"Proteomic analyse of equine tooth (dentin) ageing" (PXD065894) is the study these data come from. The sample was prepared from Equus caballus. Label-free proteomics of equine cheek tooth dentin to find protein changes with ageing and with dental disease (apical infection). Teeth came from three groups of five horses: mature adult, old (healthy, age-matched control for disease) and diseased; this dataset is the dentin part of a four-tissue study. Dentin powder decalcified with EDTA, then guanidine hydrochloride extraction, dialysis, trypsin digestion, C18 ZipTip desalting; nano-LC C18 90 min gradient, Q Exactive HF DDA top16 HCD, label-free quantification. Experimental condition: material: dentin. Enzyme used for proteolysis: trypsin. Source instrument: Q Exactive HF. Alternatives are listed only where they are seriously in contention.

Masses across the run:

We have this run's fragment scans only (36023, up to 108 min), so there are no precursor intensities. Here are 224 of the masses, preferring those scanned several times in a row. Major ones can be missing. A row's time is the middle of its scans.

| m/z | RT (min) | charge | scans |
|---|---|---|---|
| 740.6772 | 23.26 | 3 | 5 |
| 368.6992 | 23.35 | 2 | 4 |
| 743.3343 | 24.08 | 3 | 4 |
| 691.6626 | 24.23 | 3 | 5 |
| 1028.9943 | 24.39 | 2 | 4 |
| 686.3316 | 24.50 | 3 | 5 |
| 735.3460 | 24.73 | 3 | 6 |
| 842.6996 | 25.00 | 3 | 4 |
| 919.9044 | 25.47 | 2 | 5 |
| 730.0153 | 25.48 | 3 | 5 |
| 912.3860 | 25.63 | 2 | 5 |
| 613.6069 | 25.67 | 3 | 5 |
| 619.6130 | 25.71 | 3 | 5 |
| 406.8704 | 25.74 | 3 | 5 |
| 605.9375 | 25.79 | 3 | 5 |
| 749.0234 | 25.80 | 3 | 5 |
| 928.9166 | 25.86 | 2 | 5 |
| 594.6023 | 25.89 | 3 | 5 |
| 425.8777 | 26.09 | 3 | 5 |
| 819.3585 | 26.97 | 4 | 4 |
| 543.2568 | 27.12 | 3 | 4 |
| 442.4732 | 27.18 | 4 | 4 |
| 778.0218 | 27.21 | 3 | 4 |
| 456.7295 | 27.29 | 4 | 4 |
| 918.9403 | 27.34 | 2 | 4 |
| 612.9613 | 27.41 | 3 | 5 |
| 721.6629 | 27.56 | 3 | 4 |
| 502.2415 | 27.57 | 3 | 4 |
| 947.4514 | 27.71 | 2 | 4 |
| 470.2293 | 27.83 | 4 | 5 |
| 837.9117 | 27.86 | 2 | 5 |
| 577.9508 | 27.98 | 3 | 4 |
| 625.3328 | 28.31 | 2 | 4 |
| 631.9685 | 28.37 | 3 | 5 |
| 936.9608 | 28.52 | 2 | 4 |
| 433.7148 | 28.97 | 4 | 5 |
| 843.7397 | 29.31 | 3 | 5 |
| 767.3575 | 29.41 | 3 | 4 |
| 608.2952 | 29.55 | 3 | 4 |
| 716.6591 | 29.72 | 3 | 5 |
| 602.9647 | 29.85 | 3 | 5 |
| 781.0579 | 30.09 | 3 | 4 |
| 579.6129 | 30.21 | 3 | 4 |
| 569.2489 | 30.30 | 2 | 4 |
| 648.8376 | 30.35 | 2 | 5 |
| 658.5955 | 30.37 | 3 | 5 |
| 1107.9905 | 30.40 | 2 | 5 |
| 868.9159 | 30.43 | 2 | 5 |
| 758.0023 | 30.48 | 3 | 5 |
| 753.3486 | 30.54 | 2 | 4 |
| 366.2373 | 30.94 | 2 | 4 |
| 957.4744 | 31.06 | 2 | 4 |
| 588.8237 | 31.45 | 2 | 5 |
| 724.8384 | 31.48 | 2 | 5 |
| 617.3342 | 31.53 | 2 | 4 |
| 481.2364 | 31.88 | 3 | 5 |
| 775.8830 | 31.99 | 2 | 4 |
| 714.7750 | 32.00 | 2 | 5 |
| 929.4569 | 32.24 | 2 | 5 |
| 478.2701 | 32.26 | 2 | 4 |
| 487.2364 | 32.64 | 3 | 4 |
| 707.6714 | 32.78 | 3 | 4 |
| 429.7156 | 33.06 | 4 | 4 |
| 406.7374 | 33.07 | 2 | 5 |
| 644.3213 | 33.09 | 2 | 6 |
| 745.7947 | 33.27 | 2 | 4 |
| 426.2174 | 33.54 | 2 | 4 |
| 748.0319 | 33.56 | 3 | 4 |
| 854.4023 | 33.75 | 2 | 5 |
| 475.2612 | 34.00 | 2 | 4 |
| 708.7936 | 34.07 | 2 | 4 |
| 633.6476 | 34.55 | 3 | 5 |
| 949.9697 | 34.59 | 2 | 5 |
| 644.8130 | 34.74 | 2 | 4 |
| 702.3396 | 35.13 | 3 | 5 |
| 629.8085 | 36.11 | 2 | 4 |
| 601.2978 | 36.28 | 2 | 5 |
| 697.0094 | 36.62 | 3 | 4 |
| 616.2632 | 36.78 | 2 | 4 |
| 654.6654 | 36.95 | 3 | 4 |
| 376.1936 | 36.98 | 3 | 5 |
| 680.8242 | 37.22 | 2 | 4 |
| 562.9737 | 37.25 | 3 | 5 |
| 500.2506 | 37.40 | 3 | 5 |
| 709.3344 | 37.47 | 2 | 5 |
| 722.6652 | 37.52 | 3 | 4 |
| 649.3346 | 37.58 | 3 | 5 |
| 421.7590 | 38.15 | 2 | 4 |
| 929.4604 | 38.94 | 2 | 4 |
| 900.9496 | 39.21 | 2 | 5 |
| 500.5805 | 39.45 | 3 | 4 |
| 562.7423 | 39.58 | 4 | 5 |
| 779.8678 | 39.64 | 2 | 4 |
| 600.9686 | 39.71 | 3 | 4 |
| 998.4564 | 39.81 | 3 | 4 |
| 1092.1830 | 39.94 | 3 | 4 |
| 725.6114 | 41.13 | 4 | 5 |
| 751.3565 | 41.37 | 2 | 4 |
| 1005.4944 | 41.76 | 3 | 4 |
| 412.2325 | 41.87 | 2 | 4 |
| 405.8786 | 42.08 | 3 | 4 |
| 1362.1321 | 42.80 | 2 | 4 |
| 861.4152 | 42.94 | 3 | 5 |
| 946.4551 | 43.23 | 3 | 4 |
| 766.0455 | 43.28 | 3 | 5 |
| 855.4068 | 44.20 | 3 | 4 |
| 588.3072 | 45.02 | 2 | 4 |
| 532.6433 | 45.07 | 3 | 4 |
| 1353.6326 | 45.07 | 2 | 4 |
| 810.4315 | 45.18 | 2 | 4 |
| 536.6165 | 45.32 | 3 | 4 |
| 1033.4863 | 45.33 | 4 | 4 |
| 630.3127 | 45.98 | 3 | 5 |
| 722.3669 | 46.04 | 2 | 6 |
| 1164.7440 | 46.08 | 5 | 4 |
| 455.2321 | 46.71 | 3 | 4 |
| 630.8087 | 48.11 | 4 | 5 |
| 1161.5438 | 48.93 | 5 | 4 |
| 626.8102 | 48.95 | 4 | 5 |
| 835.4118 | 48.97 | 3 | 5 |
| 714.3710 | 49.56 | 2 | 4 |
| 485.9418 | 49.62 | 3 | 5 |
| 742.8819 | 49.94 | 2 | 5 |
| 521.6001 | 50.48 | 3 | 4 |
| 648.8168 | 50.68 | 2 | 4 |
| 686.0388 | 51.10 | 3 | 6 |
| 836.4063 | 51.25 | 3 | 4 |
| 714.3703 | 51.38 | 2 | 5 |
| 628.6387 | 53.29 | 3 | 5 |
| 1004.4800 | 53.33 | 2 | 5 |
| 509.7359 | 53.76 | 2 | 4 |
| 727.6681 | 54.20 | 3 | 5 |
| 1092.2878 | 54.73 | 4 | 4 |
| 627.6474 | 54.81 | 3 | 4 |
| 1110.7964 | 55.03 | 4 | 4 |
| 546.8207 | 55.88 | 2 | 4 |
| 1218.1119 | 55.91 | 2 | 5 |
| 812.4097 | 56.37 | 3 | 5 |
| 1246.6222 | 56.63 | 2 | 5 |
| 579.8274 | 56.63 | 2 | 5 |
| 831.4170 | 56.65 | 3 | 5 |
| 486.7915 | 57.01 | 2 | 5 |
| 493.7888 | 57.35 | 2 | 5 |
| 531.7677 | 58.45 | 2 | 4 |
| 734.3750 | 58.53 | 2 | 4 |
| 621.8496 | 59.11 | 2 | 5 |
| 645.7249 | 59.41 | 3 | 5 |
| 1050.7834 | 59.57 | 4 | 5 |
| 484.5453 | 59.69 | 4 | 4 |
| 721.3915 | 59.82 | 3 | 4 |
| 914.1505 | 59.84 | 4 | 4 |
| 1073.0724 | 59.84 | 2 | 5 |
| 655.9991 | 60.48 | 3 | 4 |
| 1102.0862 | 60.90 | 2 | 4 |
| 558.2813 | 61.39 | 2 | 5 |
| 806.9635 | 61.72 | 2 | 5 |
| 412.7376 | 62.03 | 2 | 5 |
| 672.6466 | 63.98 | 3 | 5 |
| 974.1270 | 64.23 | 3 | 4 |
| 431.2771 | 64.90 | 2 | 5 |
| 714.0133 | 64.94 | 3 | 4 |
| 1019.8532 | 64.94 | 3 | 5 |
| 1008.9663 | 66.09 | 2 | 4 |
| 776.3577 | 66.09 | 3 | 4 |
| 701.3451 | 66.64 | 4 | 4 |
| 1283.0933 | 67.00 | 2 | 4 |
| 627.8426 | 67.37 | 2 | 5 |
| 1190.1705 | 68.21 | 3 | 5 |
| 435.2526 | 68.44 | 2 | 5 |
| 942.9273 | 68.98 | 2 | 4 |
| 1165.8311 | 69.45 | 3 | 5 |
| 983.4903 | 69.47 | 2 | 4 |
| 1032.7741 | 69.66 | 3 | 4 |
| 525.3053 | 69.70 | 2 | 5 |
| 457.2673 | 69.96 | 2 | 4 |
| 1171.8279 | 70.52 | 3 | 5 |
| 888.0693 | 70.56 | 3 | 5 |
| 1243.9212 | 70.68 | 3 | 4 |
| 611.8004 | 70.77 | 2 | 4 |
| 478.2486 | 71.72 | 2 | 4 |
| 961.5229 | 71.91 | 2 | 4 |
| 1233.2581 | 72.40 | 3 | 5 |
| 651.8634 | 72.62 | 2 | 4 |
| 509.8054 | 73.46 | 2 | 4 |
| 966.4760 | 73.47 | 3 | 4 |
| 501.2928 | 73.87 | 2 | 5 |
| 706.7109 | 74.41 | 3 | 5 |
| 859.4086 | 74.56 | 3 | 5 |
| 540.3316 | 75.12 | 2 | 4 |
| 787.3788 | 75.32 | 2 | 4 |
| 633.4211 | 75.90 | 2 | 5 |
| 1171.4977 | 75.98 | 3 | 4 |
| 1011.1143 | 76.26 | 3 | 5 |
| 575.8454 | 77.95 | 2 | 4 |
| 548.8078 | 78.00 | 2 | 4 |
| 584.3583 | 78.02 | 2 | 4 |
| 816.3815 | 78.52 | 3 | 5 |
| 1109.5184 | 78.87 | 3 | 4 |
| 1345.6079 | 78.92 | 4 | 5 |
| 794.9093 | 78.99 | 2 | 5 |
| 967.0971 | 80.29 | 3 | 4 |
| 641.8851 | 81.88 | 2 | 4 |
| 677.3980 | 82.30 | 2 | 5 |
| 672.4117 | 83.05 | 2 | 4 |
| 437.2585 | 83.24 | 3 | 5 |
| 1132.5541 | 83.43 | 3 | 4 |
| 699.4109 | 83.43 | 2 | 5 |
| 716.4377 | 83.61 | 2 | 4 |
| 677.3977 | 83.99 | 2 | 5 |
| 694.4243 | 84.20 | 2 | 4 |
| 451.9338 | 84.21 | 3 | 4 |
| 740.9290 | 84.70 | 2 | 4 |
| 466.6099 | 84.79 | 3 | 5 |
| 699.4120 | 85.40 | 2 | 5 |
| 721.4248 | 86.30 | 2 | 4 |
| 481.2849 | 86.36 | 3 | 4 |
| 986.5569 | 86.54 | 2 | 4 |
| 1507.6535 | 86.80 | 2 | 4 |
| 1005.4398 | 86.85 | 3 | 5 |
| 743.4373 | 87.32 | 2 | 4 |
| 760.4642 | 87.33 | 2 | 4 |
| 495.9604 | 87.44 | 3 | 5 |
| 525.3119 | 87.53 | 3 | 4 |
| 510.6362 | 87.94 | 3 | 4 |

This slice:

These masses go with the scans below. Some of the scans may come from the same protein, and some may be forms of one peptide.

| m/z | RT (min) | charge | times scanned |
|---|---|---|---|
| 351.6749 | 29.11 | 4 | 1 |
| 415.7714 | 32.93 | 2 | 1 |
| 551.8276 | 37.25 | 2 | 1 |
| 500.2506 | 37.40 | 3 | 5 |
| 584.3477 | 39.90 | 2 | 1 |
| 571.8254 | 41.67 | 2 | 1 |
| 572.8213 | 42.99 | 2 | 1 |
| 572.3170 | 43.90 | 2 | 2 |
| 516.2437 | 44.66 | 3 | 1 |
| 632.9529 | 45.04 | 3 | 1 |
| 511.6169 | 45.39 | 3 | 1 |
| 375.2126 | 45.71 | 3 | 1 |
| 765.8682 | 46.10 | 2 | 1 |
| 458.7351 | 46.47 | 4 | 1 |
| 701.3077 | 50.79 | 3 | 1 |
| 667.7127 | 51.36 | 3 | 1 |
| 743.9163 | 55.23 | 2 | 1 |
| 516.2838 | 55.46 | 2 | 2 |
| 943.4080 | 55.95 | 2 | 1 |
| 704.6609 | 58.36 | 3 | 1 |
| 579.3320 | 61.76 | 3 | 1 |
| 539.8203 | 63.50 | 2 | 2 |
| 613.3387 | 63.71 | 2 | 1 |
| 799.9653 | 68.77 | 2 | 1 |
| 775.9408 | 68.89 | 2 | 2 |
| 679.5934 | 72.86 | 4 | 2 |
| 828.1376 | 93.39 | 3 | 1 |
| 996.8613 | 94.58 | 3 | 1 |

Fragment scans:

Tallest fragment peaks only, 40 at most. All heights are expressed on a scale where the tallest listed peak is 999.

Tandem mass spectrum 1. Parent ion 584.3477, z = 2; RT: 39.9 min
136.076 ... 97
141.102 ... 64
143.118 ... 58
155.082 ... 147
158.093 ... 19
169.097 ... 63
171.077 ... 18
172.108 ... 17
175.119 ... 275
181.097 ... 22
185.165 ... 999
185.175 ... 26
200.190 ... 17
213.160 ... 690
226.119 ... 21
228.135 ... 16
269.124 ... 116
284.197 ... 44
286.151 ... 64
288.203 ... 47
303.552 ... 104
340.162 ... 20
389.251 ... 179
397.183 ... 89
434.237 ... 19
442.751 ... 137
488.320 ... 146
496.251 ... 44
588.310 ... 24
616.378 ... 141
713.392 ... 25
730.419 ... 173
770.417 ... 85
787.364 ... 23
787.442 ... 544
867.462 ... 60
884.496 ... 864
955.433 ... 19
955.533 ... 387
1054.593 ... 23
Fragment assignments:
ion	m/z
int AP-CO	141.102
int PG	155.082
y1-NH3	158.093
int AP	169.097
y1	175.119
a2	185.165
b2	213.160
int APG	226.119
int QV	228.135
int PGN	269.124
b3	284.197
y2	288.203
int APGN	340.162
y3	389.251
int PGNQ	397.183
y8-NH3^2+	434.237
y8^2+	442.751
y4	488.320
int PGNQV	496.251
y5	616.378
y6-NH3	713.392
y6	730.419
y7-NH3	770.417
y7	787.442
y8-NH3	867.462
y8	884.496
y9	955.533
y10	1054.593
Putative IDs:
1. LVAPGNQVTLR	confident

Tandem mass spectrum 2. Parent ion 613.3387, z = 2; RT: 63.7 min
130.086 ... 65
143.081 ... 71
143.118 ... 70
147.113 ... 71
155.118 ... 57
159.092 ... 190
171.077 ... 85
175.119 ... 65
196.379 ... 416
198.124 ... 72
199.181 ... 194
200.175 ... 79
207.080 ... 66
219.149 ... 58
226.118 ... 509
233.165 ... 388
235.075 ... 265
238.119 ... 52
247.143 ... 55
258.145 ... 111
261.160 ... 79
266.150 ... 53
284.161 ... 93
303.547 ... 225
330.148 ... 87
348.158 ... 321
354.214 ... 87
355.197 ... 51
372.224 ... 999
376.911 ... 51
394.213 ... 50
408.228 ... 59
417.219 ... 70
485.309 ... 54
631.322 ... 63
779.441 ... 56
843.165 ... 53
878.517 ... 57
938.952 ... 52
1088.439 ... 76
Fragment assignments:
ion	m/z
y1-NH3	130.086
y1	147.113
b2-CH4SO	171.077
a2	207.080
b2	235.075
y2-NH3	258.145
b3-CH4SO	284.161
b3-H2O	330.148
b3	348.158
y3-H2O	354.214
y3-NH3	355.197
y3	372.224
int VFF	394.213
int FFL	408.228
y4	485.309
y6	779.441
y7	878.517
Putative IDs:
1. M[Oxidation]SIVFFLPQK	confident

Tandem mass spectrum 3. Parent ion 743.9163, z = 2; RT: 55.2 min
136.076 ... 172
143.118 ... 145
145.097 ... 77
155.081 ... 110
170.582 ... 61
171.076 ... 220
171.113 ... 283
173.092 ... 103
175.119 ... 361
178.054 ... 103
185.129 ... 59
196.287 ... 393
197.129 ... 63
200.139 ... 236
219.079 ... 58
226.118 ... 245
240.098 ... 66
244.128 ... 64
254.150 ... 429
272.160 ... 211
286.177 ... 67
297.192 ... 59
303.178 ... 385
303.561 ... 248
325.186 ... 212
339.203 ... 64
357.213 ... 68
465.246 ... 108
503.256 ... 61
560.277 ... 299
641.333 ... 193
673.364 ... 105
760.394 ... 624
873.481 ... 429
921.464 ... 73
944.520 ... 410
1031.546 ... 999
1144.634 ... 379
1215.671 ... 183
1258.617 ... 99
Fragment assignments:
ion	m/z
a2	143.118
int AT-CO	145.097
int AT-H2O	155.081
b2	171.113
int AT	173.092
y1	175.119
int AL	185.129
int ATA-H2O	226.118
int ATA	244.128
b3-H2O	254.150
b3	272.160
int TAL	286.177
y2	303.178
b4-H2O	325.186
int ATAL	357.213
y4	503.256
y5	560.277
y6	673.364
y7	760.394
y8	873.481
y9	944.520
y10	1031.546
y11	1144.634
y12	1215.671
Putative IDs:
1. VATALSALSLGAEQR	confident

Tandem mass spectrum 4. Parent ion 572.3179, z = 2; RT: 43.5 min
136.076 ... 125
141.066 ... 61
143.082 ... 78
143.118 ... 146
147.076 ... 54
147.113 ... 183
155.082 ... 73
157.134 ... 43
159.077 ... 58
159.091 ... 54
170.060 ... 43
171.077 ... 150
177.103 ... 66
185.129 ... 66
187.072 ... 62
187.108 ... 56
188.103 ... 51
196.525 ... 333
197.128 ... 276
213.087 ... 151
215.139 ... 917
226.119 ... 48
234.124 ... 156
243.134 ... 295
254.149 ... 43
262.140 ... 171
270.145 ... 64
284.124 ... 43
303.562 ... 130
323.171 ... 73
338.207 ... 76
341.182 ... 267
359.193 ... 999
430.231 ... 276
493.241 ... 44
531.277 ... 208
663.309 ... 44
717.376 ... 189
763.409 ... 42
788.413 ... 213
Fragment assignments:
ion	m/z
int AS-H2O	141.066
y1	147.113
int LA-CO	157.134
int AS	159.077
int LA	185.129
int SV	187.108
int PN[Deamidated]	213.087
a2	215.139
b2	243.134
y2	262.140
int TAP	270.145
int APN[Deamidated]	284.124
b3-H2O	338.207
y3-H2O	341.182
y3	359.193
y4	430.231
y5	531.277
y7	717.376
y8	788.413
Putative IDs:
1. ELLASVTAPN[Deamidated]K	confident

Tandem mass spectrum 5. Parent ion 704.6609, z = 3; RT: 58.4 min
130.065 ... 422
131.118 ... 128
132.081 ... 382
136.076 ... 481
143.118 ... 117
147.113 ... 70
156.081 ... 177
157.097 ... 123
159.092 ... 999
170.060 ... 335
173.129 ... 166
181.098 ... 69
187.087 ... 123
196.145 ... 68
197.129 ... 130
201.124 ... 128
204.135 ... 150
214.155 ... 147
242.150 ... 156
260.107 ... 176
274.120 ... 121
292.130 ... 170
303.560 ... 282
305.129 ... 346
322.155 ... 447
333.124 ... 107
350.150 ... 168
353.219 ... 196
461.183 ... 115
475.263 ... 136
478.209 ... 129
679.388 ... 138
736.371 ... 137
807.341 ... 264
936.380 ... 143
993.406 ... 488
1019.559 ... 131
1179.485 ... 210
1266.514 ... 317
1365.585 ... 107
Fragment assignments:
ion	m/z
imm. Y	136.076
y1	147.113
int GV	157.097
imm. W	159.092
y2	204.135
int QI-CO	214.155
int QI	242.150
int SW	274.120
int YQ	292.130
a2	322.155
b2	350.150
b3-NH3	461.183
y4	475.263
b3	478.209
y7	807.341
y8	936.380
y9	993.406
y10	1179.485
y11	1266.514
y12	1365.585
Putative IDs:
1. WYQIGVVSWGEGC[Carbamidomethyl]DRN[Deamidated]GK	confident

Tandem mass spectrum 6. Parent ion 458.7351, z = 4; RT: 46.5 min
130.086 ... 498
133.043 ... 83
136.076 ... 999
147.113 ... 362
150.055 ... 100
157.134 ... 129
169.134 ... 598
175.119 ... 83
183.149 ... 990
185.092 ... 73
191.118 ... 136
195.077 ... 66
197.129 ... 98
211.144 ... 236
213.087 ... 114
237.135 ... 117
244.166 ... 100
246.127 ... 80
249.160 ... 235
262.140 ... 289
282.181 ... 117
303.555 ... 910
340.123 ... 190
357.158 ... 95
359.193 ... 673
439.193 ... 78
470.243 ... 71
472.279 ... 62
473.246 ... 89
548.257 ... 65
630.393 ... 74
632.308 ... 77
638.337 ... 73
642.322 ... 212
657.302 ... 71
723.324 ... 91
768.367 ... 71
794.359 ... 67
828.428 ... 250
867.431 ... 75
Fragment assignments:
ion	m/z
y1-NH3	130.086
imm. C(cam)	133.043
y1	147.113
int PV-CO	169.134
a2	183.149
int PD-CO	185.092
int PV	197.129
b2	211.144
int PD	213.087
int HV	237.135
y2	262.140
b3	282.181
int SDH	340.123
int PVC[Carbamidomethyl]	357.158
y3	359.193
int SDHV	439.193
int PVC[Carbamidomethyl]L	470.243
y4	472.279
y5	632.308
b7	768.367
y7	828.428
b8	867.431
Putative IDs:
1. PIAFSDHVHPVC[Carbamidomethyl]LPDK	confident

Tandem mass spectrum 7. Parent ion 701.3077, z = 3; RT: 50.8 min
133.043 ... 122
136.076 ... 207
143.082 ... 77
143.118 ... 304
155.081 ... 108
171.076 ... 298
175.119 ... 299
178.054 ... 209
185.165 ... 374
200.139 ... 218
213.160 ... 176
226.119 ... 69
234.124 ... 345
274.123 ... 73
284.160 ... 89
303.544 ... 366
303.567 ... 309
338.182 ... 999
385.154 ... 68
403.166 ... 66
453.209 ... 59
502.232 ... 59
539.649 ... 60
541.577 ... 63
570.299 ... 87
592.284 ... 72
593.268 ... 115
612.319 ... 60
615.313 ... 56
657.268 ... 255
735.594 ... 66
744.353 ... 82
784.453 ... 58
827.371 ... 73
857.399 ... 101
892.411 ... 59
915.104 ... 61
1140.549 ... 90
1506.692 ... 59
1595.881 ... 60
Fragment assignments:
ion	m/z
imm. C(cam)	133.043
imm. Y	136.076
y1	175.119
a2	185.165
b2	213.160
int C[Carbamidomethyl]L	274.123
y2	338.182
int EC[Carbamidomethyl]L-H2O	385.154
int EC[Carbamidomethyl]L	403.166
y3	453.209
b4	502.232
y5-CH4SO	593.268
b5	615.313
y5	657.268
b6	744.353
y7	827.371
y8-CH4SO	892.411
Putative IDs:
1. LVEC[Carbamidomethyl]LEGNC[Carbamidomethyl]AEGLGM[Oxidation]N[Deamidated]YR	confident

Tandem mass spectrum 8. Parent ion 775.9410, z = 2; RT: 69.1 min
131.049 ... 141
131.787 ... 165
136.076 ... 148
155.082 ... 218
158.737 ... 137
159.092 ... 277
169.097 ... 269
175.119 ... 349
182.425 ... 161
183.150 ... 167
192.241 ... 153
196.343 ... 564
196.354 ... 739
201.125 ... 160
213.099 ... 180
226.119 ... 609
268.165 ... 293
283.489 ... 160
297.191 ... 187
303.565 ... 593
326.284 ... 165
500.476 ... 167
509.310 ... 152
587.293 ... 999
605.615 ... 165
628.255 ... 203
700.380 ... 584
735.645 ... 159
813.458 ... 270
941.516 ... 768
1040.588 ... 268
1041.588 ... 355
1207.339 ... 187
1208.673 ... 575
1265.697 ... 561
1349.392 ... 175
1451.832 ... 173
Fragment assignments:
ion	m/z
b2-H2O	155.082
imm. W	159.092
int PA	169.097
y1	175.119
int GPA	226.119
b3-H2O	268.165
int PAVQL	509.310
y4	587.293
y5	700.380
y6	813.458
y7	941.516
y8	1040.588
y10	1208.673
y11	1265.697
Putative IDs:
1. ATLGPAVQLLPWQ[Deamidated]R	fairly confident

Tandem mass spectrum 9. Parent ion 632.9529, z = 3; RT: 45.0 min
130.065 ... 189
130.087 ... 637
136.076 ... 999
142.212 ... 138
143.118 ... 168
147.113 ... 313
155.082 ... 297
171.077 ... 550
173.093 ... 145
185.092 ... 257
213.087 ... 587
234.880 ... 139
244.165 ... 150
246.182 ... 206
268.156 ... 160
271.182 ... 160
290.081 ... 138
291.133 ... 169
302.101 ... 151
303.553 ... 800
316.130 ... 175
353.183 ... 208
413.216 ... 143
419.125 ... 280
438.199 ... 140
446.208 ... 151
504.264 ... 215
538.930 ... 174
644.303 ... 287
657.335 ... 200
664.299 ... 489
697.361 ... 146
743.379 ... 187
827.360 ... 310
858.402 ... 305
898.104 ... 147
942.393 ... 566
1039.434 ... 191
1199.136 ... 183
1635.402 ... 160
Fragment assignments:
ion	m/z
y1-NH3	130.087
imm. Y	136.076
y1	147.113
int DP-CO	185.092
int DP	213.087
y2	246.182
int C[Carbamidomethyl]E	290.081
int EW	316.130
int C[Carbamidomethyl]EE	419.125
y4	504.264
b5	644.303
y5	664.299
b6	743.379
y6	827.360
b7	858.402
y7	942.393
y8	1039.434
Putative IDs:
1. KAEWEVDPDYC[Carbamidomethyl]EEVK	confident

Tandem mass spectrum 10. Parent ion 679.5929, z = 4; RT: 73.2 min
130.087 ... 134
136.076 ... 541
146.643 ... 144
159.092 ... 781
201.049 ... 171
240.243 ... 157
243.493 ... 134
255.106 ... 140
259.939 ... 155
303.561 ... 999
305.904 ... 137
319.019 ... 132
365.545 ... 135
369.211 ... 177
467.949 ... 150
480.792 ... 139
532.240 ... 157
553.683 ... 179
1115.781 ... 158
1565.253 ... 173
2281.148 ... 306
Fragment assignments: nothing assigned
Putative IDs: unidentified

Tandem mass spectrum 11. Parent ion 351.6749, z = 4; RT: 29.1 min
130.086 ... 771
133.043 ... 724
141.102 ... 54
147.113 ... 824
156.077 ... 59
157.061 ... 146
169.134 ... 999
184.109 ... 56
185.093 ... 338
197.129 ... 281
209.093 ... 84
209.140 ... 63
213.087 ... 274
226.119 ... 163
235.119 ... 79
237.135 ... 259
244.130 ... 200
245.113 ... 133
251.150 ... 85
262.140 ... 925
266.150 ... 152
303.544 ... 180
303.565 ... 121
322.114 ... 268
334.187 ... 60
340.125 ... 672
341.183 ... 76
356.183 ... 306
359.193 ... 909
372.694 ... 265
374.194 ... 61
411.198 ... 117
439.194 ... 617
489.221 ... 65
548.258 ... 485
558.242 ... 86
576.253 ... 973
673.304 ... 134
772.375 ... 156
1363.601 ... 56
Compared with scan 6, the neutral mass is about 428.24 Da lighter. Shared peaks include that scan's y1, y2 and y3. Moved by the same mass: that scan's b7 to 340.125 (b3 here), b8 to 439.194 (b4 here).
Fragment assignments:
ion	m/z
y1-NH3	130.086
imm. C(cam)	133.043
y1	147.113
int PV-CO	169.134
int PD-CO	185.093
int PV	197.129
int HV-CO	209.140
int PD	213.087
int HP	235.119
int HV	237.135
y2-H2O	244.130
y2-NH3	245.113
y2	262.140
b3-H2O	322.114
int VHP	334.187
b3	340.125
y3-H2O	341.183
y3	359.193
int HVH	374.194
a4	411.198
b4	439.194
int DHVH	489.221
a5	548.258
b5-H2O	558.242
b5	576.253
b6	673.304
b7	772.375
Putative IDs:
1. SDHVHPVC[Carbamidomethyl]LPDK	confident

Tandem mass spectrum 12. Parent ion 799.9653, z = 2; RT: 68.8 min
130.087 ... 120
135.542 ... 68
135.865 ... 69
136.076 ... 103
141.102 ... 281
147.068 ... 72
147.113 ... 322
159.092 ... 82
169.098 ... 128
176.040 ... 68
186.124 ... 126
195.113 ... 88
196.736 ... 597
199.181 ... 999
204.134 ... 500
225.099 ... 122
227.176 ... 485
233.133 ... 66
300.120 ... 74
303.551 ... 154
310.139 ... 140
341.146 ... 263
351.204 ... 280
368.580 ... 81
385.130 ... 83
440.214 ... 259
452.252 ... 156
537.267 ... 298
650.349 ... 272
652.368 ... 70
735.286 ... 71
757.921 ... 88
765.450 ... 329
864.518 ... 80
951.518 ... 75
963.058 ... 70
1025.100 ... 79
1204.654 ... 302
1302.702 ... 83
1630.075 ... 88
Fragment assignments:
ion	m/z
y1-NH3	130.087
int AP-CO	141.102
y1	147.113
int AP	169.098
y2-H2O	186.124
int PP	195.113
a2	199.181
y2	204.134
b2	227.176
int PPD	310.139
int PDQ	341.146
y3	351.204
int PDQV	440.214
y4	452.252
int PPDQV	537.267
int PPDQVI	650.349
y6	652.368
y7	765.450
y8	864.518
y11	1204.654
Putative IDs:
1. IIAPPDQVISLTFGK	confident

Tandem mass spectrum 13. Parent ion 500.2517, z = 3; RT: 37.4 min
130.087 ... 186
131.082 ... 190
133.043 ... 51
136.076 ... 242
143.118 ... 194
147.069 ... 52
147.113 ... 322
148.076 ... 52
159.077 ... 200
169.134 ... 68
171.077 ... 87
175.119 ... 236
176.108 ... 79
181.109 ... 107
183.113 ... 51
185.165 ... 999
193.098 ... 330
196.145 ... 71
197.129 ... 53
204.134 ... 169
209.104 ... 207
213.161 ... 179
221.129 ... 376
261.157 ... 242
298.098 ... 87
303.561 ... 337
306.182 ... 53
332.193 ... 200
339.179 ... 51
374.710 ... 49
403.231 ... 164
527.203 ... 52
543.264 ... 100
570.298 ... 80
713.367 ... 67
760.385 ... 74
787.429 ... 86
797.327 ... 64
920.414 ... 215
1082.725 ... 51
Fragment assignments:
ion	m/z
y1-NH3	130.087
y3^2+	131.082
imm. C(cam)	133.043
y1	147.113
int SA	159.077
int AH-CO	181.109
a2	185.165
y2	204.134
int AH	209.104
b2	213.161
y3	261.157
int HC[Carbamidomethyl]	298.098
y4	332.193
y5	403.231
y8	760.385
y9	920.414
Putative IDs:
1. VLSAAHC[Carbamidomethyl]LEDAAGGK	confident

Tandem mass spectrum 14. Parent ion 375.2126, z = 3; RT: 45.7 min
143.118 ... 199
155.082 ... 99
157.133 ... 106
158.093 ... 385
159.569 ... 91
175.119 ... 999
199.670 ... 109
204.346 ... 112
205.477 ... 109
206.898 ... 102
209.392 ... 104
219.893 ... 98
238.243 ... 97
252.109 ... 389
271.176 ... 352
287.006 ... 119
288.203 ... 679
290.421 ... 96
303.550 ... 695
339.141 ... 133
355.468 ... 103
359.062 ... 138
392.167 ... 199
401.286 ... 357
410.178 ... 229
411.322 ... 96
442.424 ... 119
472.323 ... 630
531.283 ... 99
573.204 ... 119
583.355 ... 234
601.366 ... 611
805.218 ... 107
Fragment assignments:
ion	m/z
y1-NH3	158.093
y1	175.119
b2	252.109
y2-NH3	271.176
y2	288.203
b3	339.141
b4-H2O	392.167
y3	401.286
b4	410.178
y4	472.323
y5-H2O	583.355
y5	601.366
Putative IDs:
1. HNSAIEALLR	confident

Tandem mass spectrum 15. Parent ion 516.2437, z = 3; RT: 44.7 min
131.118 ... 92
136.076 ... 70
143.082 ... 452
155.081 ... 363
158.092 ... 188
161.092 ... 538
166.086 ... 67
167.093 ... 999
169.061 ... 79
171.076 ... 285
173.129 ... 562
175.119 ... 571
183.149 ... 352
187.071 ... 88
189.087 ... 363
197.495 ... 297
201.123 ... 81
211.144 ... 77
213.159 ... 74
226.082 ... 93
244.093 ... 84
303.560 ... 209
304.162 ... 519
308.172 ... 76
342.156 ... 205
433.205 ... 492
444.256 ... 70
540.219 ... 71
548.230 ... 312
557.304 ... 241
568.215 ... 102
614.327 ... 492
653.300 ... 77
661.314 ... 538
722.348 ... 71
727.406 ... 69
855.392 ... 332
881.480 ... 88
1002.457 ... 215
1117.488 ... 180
Fragment assignments:
ion	m/z
y1-NH3	158.092
a2	161.092
b2-H2O	171.076
int SL-CO	173.129
y1	175.119
b2	189.087
int SL	201.123
int QD	244.093
y2	304.162
int H[Carbamidomethyl]L	308.172
int FH[Carbamidomethyl]	342.156
y3	433.205
y4	548.230
y5	661.314
y6	855.392
y7	1002.457
y8	1117.488
Putative IDs:
1. TSLQDFH[Carbamidomethyl]LDEER	fairly confident

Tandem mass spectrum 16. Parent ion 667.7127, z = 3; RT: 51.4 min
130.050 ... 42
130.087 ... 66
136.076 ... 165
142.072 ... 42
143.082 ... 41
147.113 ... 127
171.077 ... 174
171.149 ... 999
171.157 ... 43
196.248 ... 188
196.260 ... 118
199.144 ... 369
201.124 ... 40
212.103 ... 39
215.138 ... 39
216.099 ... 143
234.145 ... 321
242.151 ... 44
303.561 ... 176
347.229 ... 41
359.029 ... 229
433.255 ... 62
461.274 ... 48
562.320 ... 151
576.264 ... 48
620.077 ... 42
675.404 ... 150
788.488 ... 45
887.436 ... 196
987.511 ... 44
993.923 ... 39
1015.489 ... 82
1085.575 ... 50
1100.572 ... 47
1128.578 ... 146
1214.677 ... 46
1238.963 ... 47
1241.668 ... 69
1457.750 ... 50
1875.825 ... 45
Fragment assignments:
ion	m/z
y1-NH3	130.087
imm. Y	136.076
y1	147.113
a2	171.149
b2	199.144
int IS	201.124
int PN	212.103
int LT	215.138
int TN	216.099
y2	234.145
int QI	242.151
y3	347.229
int LYR	433.255
y4	461.274
y5	562.320
y6	675.404
y7	788.488
b9	1085.575
Putative IDs:
1. VVLYRPNQDQILTNISK	confident

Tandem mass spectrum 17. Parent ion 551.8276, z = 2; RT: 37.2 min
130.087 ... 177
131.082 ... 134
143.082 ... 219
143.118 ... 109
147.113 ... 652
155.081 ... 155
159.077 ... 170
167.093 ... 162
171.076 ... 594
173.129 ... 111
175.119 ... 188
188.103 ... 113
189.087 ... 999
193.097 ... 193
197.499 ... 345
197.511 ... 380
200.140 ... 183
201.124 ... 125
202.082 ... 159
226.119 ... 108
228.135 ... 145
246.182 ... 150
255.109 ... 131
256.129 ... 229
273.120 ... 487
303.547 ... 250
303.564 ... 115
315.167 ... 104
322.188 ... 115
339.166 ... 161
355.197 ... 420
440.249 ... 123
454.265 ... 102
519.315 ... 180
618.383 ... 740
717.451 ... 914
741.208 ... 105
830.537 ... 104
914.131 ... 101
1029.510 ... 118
Fragment assignments:
ion	m/z
y1-NH3	130.087
a2	131.082
y1	147.113
b2	159.077
y2	246.182
b3-H2O	255.109
b3	273.120
int SNL	315.167
y5	519.315
y6	618.383
y7	717.451
y8	830.537
Putative IDs:
1. ASNLVVTATVK	confident

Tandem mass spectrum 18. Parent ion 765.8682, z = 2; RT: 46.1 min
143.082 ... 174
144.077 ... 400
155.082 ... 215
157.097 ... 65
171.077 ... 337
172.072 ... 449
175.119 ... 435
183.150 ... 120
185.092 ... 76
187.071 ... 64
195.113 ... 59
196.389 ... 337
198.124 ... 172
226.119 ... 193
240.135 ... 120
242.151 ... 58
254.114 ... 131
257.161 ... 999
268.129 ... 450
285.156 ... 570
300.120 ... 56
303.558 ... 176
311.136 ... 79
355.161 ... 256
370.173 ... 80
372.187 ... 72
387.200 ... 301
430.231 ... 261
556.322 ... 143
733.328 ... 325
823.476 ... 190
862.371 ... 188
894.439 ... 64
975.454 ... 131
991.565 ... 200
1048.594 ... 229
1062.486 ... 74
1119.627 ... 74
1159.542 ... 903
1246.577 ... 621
Fragment assignments:
ion	m/z
a1	144.077
int SP-CO	157.097
b1	172.072
y1	175.119
int SP	185.092
a2	257.161
b2-NH3	268.129
b2	285.156
b3-NH3	355.161
y3-NH3	370.173
b3	372.187
y3	387.200
y6	733.328
y7	862.371
y8	975.454
y9	1062.486
y10	1159.542
y11	1246.577
Putative IDs:
1. [Carbamidomethyl]-NLSPSLESC[Carbamidomethyl]VPDR	leaning

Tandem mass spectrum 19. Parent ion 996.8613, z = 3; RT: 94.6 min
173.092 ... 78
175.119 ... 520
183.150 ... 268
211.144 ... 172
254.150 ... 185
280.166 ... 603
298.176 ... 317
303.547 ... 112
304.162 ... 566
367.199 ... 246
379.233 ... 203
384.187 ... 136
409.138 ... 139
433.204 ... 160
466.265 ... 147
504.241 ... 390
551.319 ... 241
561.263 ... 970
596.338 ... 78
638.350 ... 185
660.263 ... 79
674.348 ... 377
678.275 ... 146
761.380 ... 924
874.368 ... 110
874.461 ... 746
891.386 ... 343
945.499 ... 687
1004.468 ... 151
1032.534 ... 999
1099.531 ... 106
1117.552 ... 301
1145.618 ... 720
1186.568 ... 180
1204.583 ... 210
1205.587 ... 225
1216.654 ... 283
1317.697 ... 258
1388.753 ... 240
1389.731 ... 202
Fragment assignments:
ion	m/z
int TA	173.092
y1	175.119
int PL-CO	183.150
int PL	211.144
int LSP-H2O	280.166
int LSP	298.176
y2	304.162
int PTAN	384.187
b4	409.138
y3	433.204
y4	504.241
y5	561.263
int PTANVL	596.338
b7-H2O	660.263
y6	674.348
b7	678.275
y7	761.380
b9-NH3	874.368
y8	874.461
b9	891.386
y9	945.499
b10	1004.468
y10	1032.534
b11	1117.552
y11	1145.618
b12-H2O	1186.568
b12	1204.583
b12 isotope	1205.587
y12	1216.654
y13	1317.697
Putative IDs:
1. SSM[Oxidation]SPTANVLLSPLSVATALSALSLGAEQ[Deamidated]R	fairly confident

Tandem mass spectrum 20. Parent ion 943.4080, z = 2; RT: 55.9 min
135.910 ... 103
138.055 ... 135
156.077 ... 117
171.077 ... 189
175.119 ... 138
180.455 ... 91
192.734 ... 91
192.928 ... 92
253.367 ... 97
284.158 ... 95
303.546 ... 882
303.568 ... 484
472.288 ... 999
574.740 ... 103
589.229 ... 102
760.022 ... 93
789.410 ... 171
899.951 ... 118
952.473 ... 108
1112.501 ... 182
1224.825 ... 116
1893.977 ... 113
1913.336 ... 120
Fragment assignments:
ion	m/z
y1	175.119
y4	472.288
y7	789.410
y8	952.473
y9	1112.501
Putative IDs:
1. DGSSSGPWC[Carbamidomethyl]YTTDPTVR	fairly confident

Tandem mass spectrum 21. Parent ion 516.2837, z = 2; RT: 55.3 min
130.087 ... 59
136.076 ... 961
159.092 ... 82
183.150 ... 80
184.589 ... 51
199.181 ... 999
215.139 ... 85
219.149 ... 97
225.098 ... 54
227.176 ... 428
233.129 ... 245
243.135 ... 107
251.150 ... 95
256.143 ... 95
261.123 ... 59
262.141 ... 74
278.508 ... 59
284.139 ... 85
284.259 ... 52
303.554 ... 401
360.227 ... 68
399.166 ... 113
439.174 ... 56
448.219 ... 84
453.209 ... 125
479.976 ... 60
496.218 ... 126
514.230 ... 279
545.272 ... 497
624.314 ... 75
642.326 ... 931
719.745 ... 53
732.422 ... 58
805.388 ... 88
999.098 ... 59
Fragment assignments:
ion	m/z
y1-NH3	130.087
imm. Y	136.076
imm. W	159.092
a2	199.181
b2	227.176
int YP-CO	233.129
int PW-CO	256.143
int YP	261.123
y2	262.141
int PW	284.139
int PWD	399.166
y3	448.219
int PPWD	496.218
y4	545.272
y5-H2O	624.314
y5	642.326
y6	805.388
Putative IDs:
1. LLYPPWDK	confident

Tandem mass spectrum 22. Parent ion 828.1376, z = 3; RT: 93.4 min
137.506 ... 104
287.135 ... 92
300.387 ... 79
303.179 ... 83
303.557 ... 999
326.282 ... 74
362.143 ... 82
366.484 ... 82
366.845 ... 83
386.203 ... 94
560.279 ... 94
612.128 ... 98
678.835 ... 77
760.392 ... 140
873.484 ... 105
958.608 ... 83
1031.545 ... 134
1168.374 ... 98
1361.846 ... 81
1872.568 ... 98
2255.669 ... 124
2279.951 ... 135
Against scan 3, this peptide measures about 995.57 Da heavier. The peaks in common include scan 3's y2, y5, y7, y8 and y10.
Fragment assignments:
ion	m/z
b3	287.135
y2	303.179
b4	386.203
y5	560.279
y7	760.392
y8	873.484
y10	1031.545
Putative IDs:
1. TANVLLSPLSVATALSALSLGAEQR	fairly confident

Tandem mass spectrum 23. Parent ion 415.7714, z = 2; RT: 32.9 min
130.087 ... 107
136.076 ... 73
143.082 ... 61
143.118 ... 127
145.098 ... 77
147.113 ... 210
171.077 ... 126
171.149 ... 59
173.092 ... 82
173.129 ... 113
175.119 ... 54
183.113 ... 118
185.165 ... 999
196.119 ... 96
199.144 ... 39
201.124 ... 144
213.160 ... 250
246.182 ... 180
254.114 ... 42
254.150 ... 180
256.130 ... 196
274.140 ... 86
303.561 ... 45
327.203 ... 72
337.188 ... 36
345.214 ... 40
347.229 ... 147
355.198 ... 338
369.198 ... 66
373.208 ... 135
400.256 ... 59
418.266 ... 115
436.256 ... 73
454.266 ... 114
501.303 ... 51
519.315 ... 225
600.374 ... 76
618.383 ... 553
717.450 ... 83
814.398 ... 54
Relative to scan 17, the neutral mass is about 272.11 Da lighter. Recurring here: scan 17's y1, y2, y5, y6 and y7.
Fragment assignments:
ion	m/z
y1-NH3	130.087
int TA-CO	145.098
y1	147.113
int VV-CO	171.149
int TA	173.092
a2	185.165
int VV	199.144
y4-NH3^2+	201.124
b2	213.160
y2	246.182
int TAT-H2O	256.130
int TAT	274.140
y3	347.229
int VTAT	373.208
y4-H2O	400.256
y4	418.266
y5-H2O	501.303
y5	519.315
y6-H2O	600.374
y6	618.383
y7	717.450
Putative IDs:
1. LVVTATVK	confident

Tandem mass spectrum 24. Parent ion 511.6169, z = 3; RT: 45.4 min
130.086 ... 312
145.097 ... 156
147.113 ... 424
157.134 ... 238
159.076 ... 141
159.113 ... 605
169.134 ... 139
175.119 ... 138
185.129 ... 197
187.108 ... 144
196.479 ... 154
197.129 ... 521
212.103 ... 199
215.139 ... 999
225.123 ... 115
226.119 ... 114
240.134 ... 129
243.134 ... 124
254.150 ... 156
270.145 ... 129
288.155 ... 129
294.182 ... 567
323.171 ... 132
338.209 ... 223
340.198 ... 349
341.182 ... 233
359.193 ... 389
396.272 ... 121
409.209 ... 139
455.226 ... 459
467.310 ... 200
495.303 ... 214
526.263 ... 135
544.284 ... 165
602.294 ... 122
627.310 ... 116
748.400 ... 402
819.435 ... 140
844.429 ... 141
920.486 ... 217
Compared with scan 4, this peptide measures about 389.21 Da heavier. The peaks in common include that scan's b2 and y1. Moved by the same mass: that scan's y3 to 748.400 (y6 here), y4 to 819.435 (y7 here), y5 to 920.486 (y8 here).
Fragment assignments:
ion	m/z
y1-NH3	130.086
y1	147.113
a2	215.139
b2-H2O	225.123
b2	243.134
int TAP	270.145
int SVT	288.155
y2	294.182
b3-H2O	338.209
int PNK	340.198
int ASVT	359.193
y3	409.209
int PNKN[Deamidated]	455.226
int PNKN[Deamidated]F	602.294
y6	748.400
y7	819.435
y8	920.486
Putative IDs:
1. ELLASVTAPNKN[Deamidated]FK	fairly confident

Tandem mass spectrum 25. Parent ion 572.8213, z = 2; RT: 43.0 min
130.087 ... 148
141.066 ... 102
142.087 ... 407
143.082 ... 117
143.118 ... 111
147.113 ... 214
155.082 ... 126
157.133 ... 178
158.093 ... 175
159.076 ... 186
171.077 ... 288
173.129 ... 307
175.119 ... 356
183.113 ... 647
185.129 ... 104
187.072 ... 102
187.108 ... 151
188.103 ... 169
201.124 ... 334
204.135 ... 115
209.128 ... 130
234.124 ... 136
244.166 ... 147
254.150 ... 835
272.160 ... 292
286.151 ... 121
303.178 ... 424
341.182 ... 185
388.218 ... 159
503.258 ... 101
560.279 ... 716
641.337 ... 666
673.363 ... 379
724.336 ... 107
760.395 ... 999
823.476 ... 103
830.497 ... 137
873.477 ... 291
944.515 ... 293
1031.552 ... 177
Against scan 3, this peptide measures about 342.19 Da lighter. The peaks in common include that scan's y2, y4, y5, y6, y7, y8, y9 and y10.
Fragment assignments:
ion	m/z
int SA-H2O	141.066
int AL-CO	157.133
y1-NH3	158.093
int SA	159.076
a2	173.129
y1	175.119
b2-H2O	183.113
int AL	185.129
b2	201.124
a3	244.166
b3-H2O	254.150
b3	272.160
y2-NH3	286.151
y2	303.178
y4	503.258
y5	560.279
y6	673.363
y7	760.395
y8	873.477
y9	944.515
y10	1031.552
Putative IDs:
1. LSALSLGAEQR	confident

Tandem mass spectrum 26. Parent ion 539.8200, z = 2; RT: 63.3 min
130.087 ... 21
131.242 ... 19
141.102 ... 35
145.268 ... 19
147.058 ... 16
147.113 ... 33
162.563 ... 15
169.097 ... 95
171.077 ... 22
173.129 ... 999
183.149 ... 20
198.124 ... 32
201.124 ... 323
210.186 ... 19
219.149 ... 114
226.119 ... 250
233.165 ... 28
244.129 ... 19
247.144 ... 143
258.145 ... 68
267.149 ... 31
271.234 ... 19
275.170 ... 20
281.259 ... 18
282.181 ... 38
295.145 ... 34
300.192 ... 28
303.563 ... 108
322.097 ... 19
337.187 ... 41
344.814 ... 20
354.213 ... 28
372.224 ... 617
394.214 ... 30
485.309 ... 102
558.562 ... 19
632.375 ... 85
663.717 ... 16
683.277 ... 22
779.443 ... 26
Compared with scan 2, this peptide measures about 147.04 Da lighter. The peaks in common include that scan's y1, y3, y4 and y6. Shifted by that mass: scan 2's b3 to 201.124 (b2 here).
Fragment assignments:
ion	m/z
y1-NH3	130.087
y1	147.113
a2	173.129
int PQ-CO	198.124
b2	201.124
int VF-CO	219.149
int PQ	226.119
int VF	247.144
y2-NH3	258.145
int FF-CO	267.149
y2	275.170
b3-H2O	282.181
int FF	295.145
b3	300.192
y3-H2O	354.213
y3	372.224
int VFF	394.214
y4	485.309
y5	632.375
y6	779.443
Putative IDs:
1. SIVFFLPQK	confident

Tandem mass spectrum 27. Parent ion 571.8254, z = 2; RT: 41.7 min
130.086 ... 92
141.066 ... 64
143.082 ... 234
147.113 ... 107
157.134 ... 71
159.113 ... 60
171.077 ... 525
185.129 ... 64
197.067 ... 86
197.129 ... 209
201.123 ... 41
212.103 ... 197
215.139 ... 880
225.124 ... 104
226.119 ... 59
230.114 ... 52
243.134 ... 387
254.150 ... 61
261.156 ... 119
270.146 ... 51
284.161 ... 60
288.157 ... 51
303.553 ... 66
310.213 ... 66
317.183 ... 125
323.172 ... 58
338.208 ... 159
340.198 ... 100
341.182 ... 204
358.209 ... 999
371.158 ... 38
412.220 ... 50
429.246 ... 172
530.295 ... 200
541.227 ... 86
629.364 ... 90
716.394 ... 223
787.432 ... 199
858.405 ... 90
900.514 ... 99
Relative to scan 4, this peptide measures about 0.99 Da lighter. Shared peaks include scan 4's b2 and y1. Shifted by that mass: that scan's y2 to 261.156, y3 to 358.209, y4 to 429.246, y5 to 530.295, y7 to 716.394.
Fragment assignments:
ion	m/z
y1-NH3	130.086
y1	147.113
int LA-CO	157.134
int LA	185.129
int VT	201.123
int PN	212.103
a2	215.139
b2-H2O	225.124
b2	243.134
y2	261.156
int TAP	270.146
int SVT	288.157
b3-H2O	338.208
y3-H2O	340.198
y3-NH3	341.182
y3	358.209
y4-NH3	412.220
y4	429.246
y5	530.295
y6	629.364
y7	716.394
y8	787.432
y9	900.514
Putative IDs:
1. ELLASVTAPNK	confident

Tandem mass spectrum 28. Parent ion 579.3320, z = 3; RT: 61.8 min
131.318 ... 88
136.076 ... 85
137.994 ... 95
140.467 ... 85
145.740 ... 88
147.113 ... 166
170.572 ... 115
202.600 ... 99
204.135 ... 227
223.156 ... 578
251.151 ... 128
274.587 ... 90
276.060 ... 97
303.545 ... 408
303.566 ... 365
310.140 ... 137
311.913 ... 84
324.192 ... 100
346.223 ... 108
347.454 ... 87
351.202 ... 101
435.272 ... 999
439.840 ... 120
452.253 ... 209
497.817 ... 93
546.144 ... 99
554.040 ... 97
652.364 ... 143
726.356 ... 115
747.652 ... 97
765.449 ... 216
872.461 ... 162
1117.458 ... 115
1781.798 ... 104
Against scan 12, this peptide measures about 137.06 Da heavier. Shared peaks include scan 12's y1, y2, y3, y4, y6 and y7.
Fragment assignments:
ion	m/z
y1	147.113
y2	204.135
a2	223.156
b2	251.151
int PPD	310.140
b3-H2O	346.223
y3	351.202
b4	435.272
y4	452.253
y6	652.364
y7	765.449
b8	872.461
Putative IDs:
1. HIIAPPDQVISLTFGK	confident

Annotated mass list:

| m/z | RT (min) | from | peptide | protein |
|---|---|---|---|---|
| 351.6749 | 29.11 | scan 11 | SDHVHPVC[Carbamidomethyl]LPDK | Prothrombin (F7BFJ1) |
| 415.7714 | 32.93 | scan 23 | LVVTATVK | PCOLCE |
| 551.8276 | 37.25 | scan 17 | ASNLVVTATVK | PCOLCE |
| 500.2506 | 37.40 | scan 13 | VLSAAHC[Carbamidomethyl]LEDAAGGK | Complement factor D (A0A3Q2LBP6) |
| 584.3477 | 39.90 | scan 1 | LVAPGNQVTLR | PCOLCE |
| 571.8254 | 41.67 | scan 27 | ELLASVTAPNK | SERPINF1 |
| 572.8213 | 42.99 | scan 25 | LSALSLGAEQR | SERPINF1 |
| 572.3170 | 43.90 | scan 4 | ELLASVTAPN[Deamidated]K | SERPINF1 |
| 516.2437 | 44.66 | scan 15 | TSLQDFH[Carbamidomethyl]LDEER | SERPINF1 |
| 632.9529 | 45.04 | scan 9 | KAEWEVDPDYC[Carbamidomethyl]EEVK | FAM20C |
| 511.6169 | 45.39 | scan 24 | ELLASVTAPNKN[Deamidated]FK | SERPINF1 |
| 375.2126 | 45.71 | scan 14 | HNSAIEALLR | FAM20C |
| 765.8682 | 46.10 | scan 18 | [Carbamidomethyl]-NLSPSLESC[Carbamidomethyl]VPDR (uncertain) | Prothrombin (F7BFJ1), if the peptide is right |
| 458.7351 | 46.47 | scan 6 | PIAFSDHVHPVC[Carbamidomethyl]LPDK | Prothrombin (F7BFJ1) |
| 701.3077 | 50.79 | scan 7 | LVEC[Carbamidomethyl]LEGNC[Carbamidomethyl]AEGLGM[Oxidation]N[Deamidated]YR | Prothrombin (F7BFJ1) |
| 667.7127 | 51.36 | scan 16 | VVLYRPNQDQILTNISK | PCOLCE |
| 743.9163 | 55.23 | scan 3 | VATALSALSLGAEQR | SERPINF1 |
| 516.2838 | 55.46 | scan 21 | LLYPPWDK | Prothrombin (F7BFJ1) |
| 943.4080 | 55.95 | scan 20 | DGSSSGPWC[Carbamidomethyl]YTTDPTVR | Prothrombin (F7BFJ1) |
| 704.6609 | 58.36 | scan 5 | WYQIGVVSWGEGC[Carbamidomethyl]DRN[Deamidated]GK | Prothrombin (F7BFJ1) |
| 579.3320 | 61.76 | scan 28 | HIIAPPDQVISLTFGK | PCOLCE |
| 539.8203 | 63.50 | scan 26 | SIVFFLPQK | SERPINF1 |
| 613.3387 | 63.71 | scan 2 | M[Oxidation]SIVFFLPQK | SERPINF1 |
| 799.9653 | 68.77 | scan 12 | IIAPPDQVISLTFGK | PCOLCE |
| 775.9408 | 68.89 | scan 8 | ATLGPAVQLLPWQ[Deamidated]R | Complement factor D (A0A3Q2LBP6) |
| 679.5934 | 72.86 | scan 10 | unknown | - |
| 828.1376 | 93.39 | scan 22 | TANVLLSPLSVATALSALSLGAEQR | SERPINF1 |
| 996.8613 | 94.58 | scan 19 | SSM[Oxidation]SPTANVLLSPLSVATALSALSLGAEQ[Deamidated]R | SERPINF1 |

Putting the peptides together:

- Scans 1, 12, 16, 17, 23 and 28: 6 peptides of Procollagen C-endopeptidase enhancer (PCOLCE, F6WZ69). These scans cover residues 156-166, 225-240, 391-401 and 475-491 of its 495 residues.
- Scans 2, 3, 4, 15, 19, 22, 24, 25, 26 and 27: 9 peptides of Serpin family F member 1 (SERPINF1, A0A9L0TIY3). These scans cover residues 79-108, 133-146, 235-246 and 281-290 of its 426 residues.
- Scans 5, 6, 7, 11, 20 and 21: 6 peptides of Prothrombin (F2, F7BFJ1). These scans cover residues 101-118, 162-178, 408-415, 471-486 and 582-599 of its 622 residues. Scan 18 may belong here too.
- Scans 8 and 13: 2 peptides of Complement factor D (A0A3Q2LBP6). These scans cover residues 221-235 and 284-297 of its 419 residues.
- Scans 9 and 14: 2 peptides of FAM20C golgi associated secretory pathway kinase (FAM20C, F7CLQ3). These scans cover residues 244-253 and 418-432 of its 617 residues.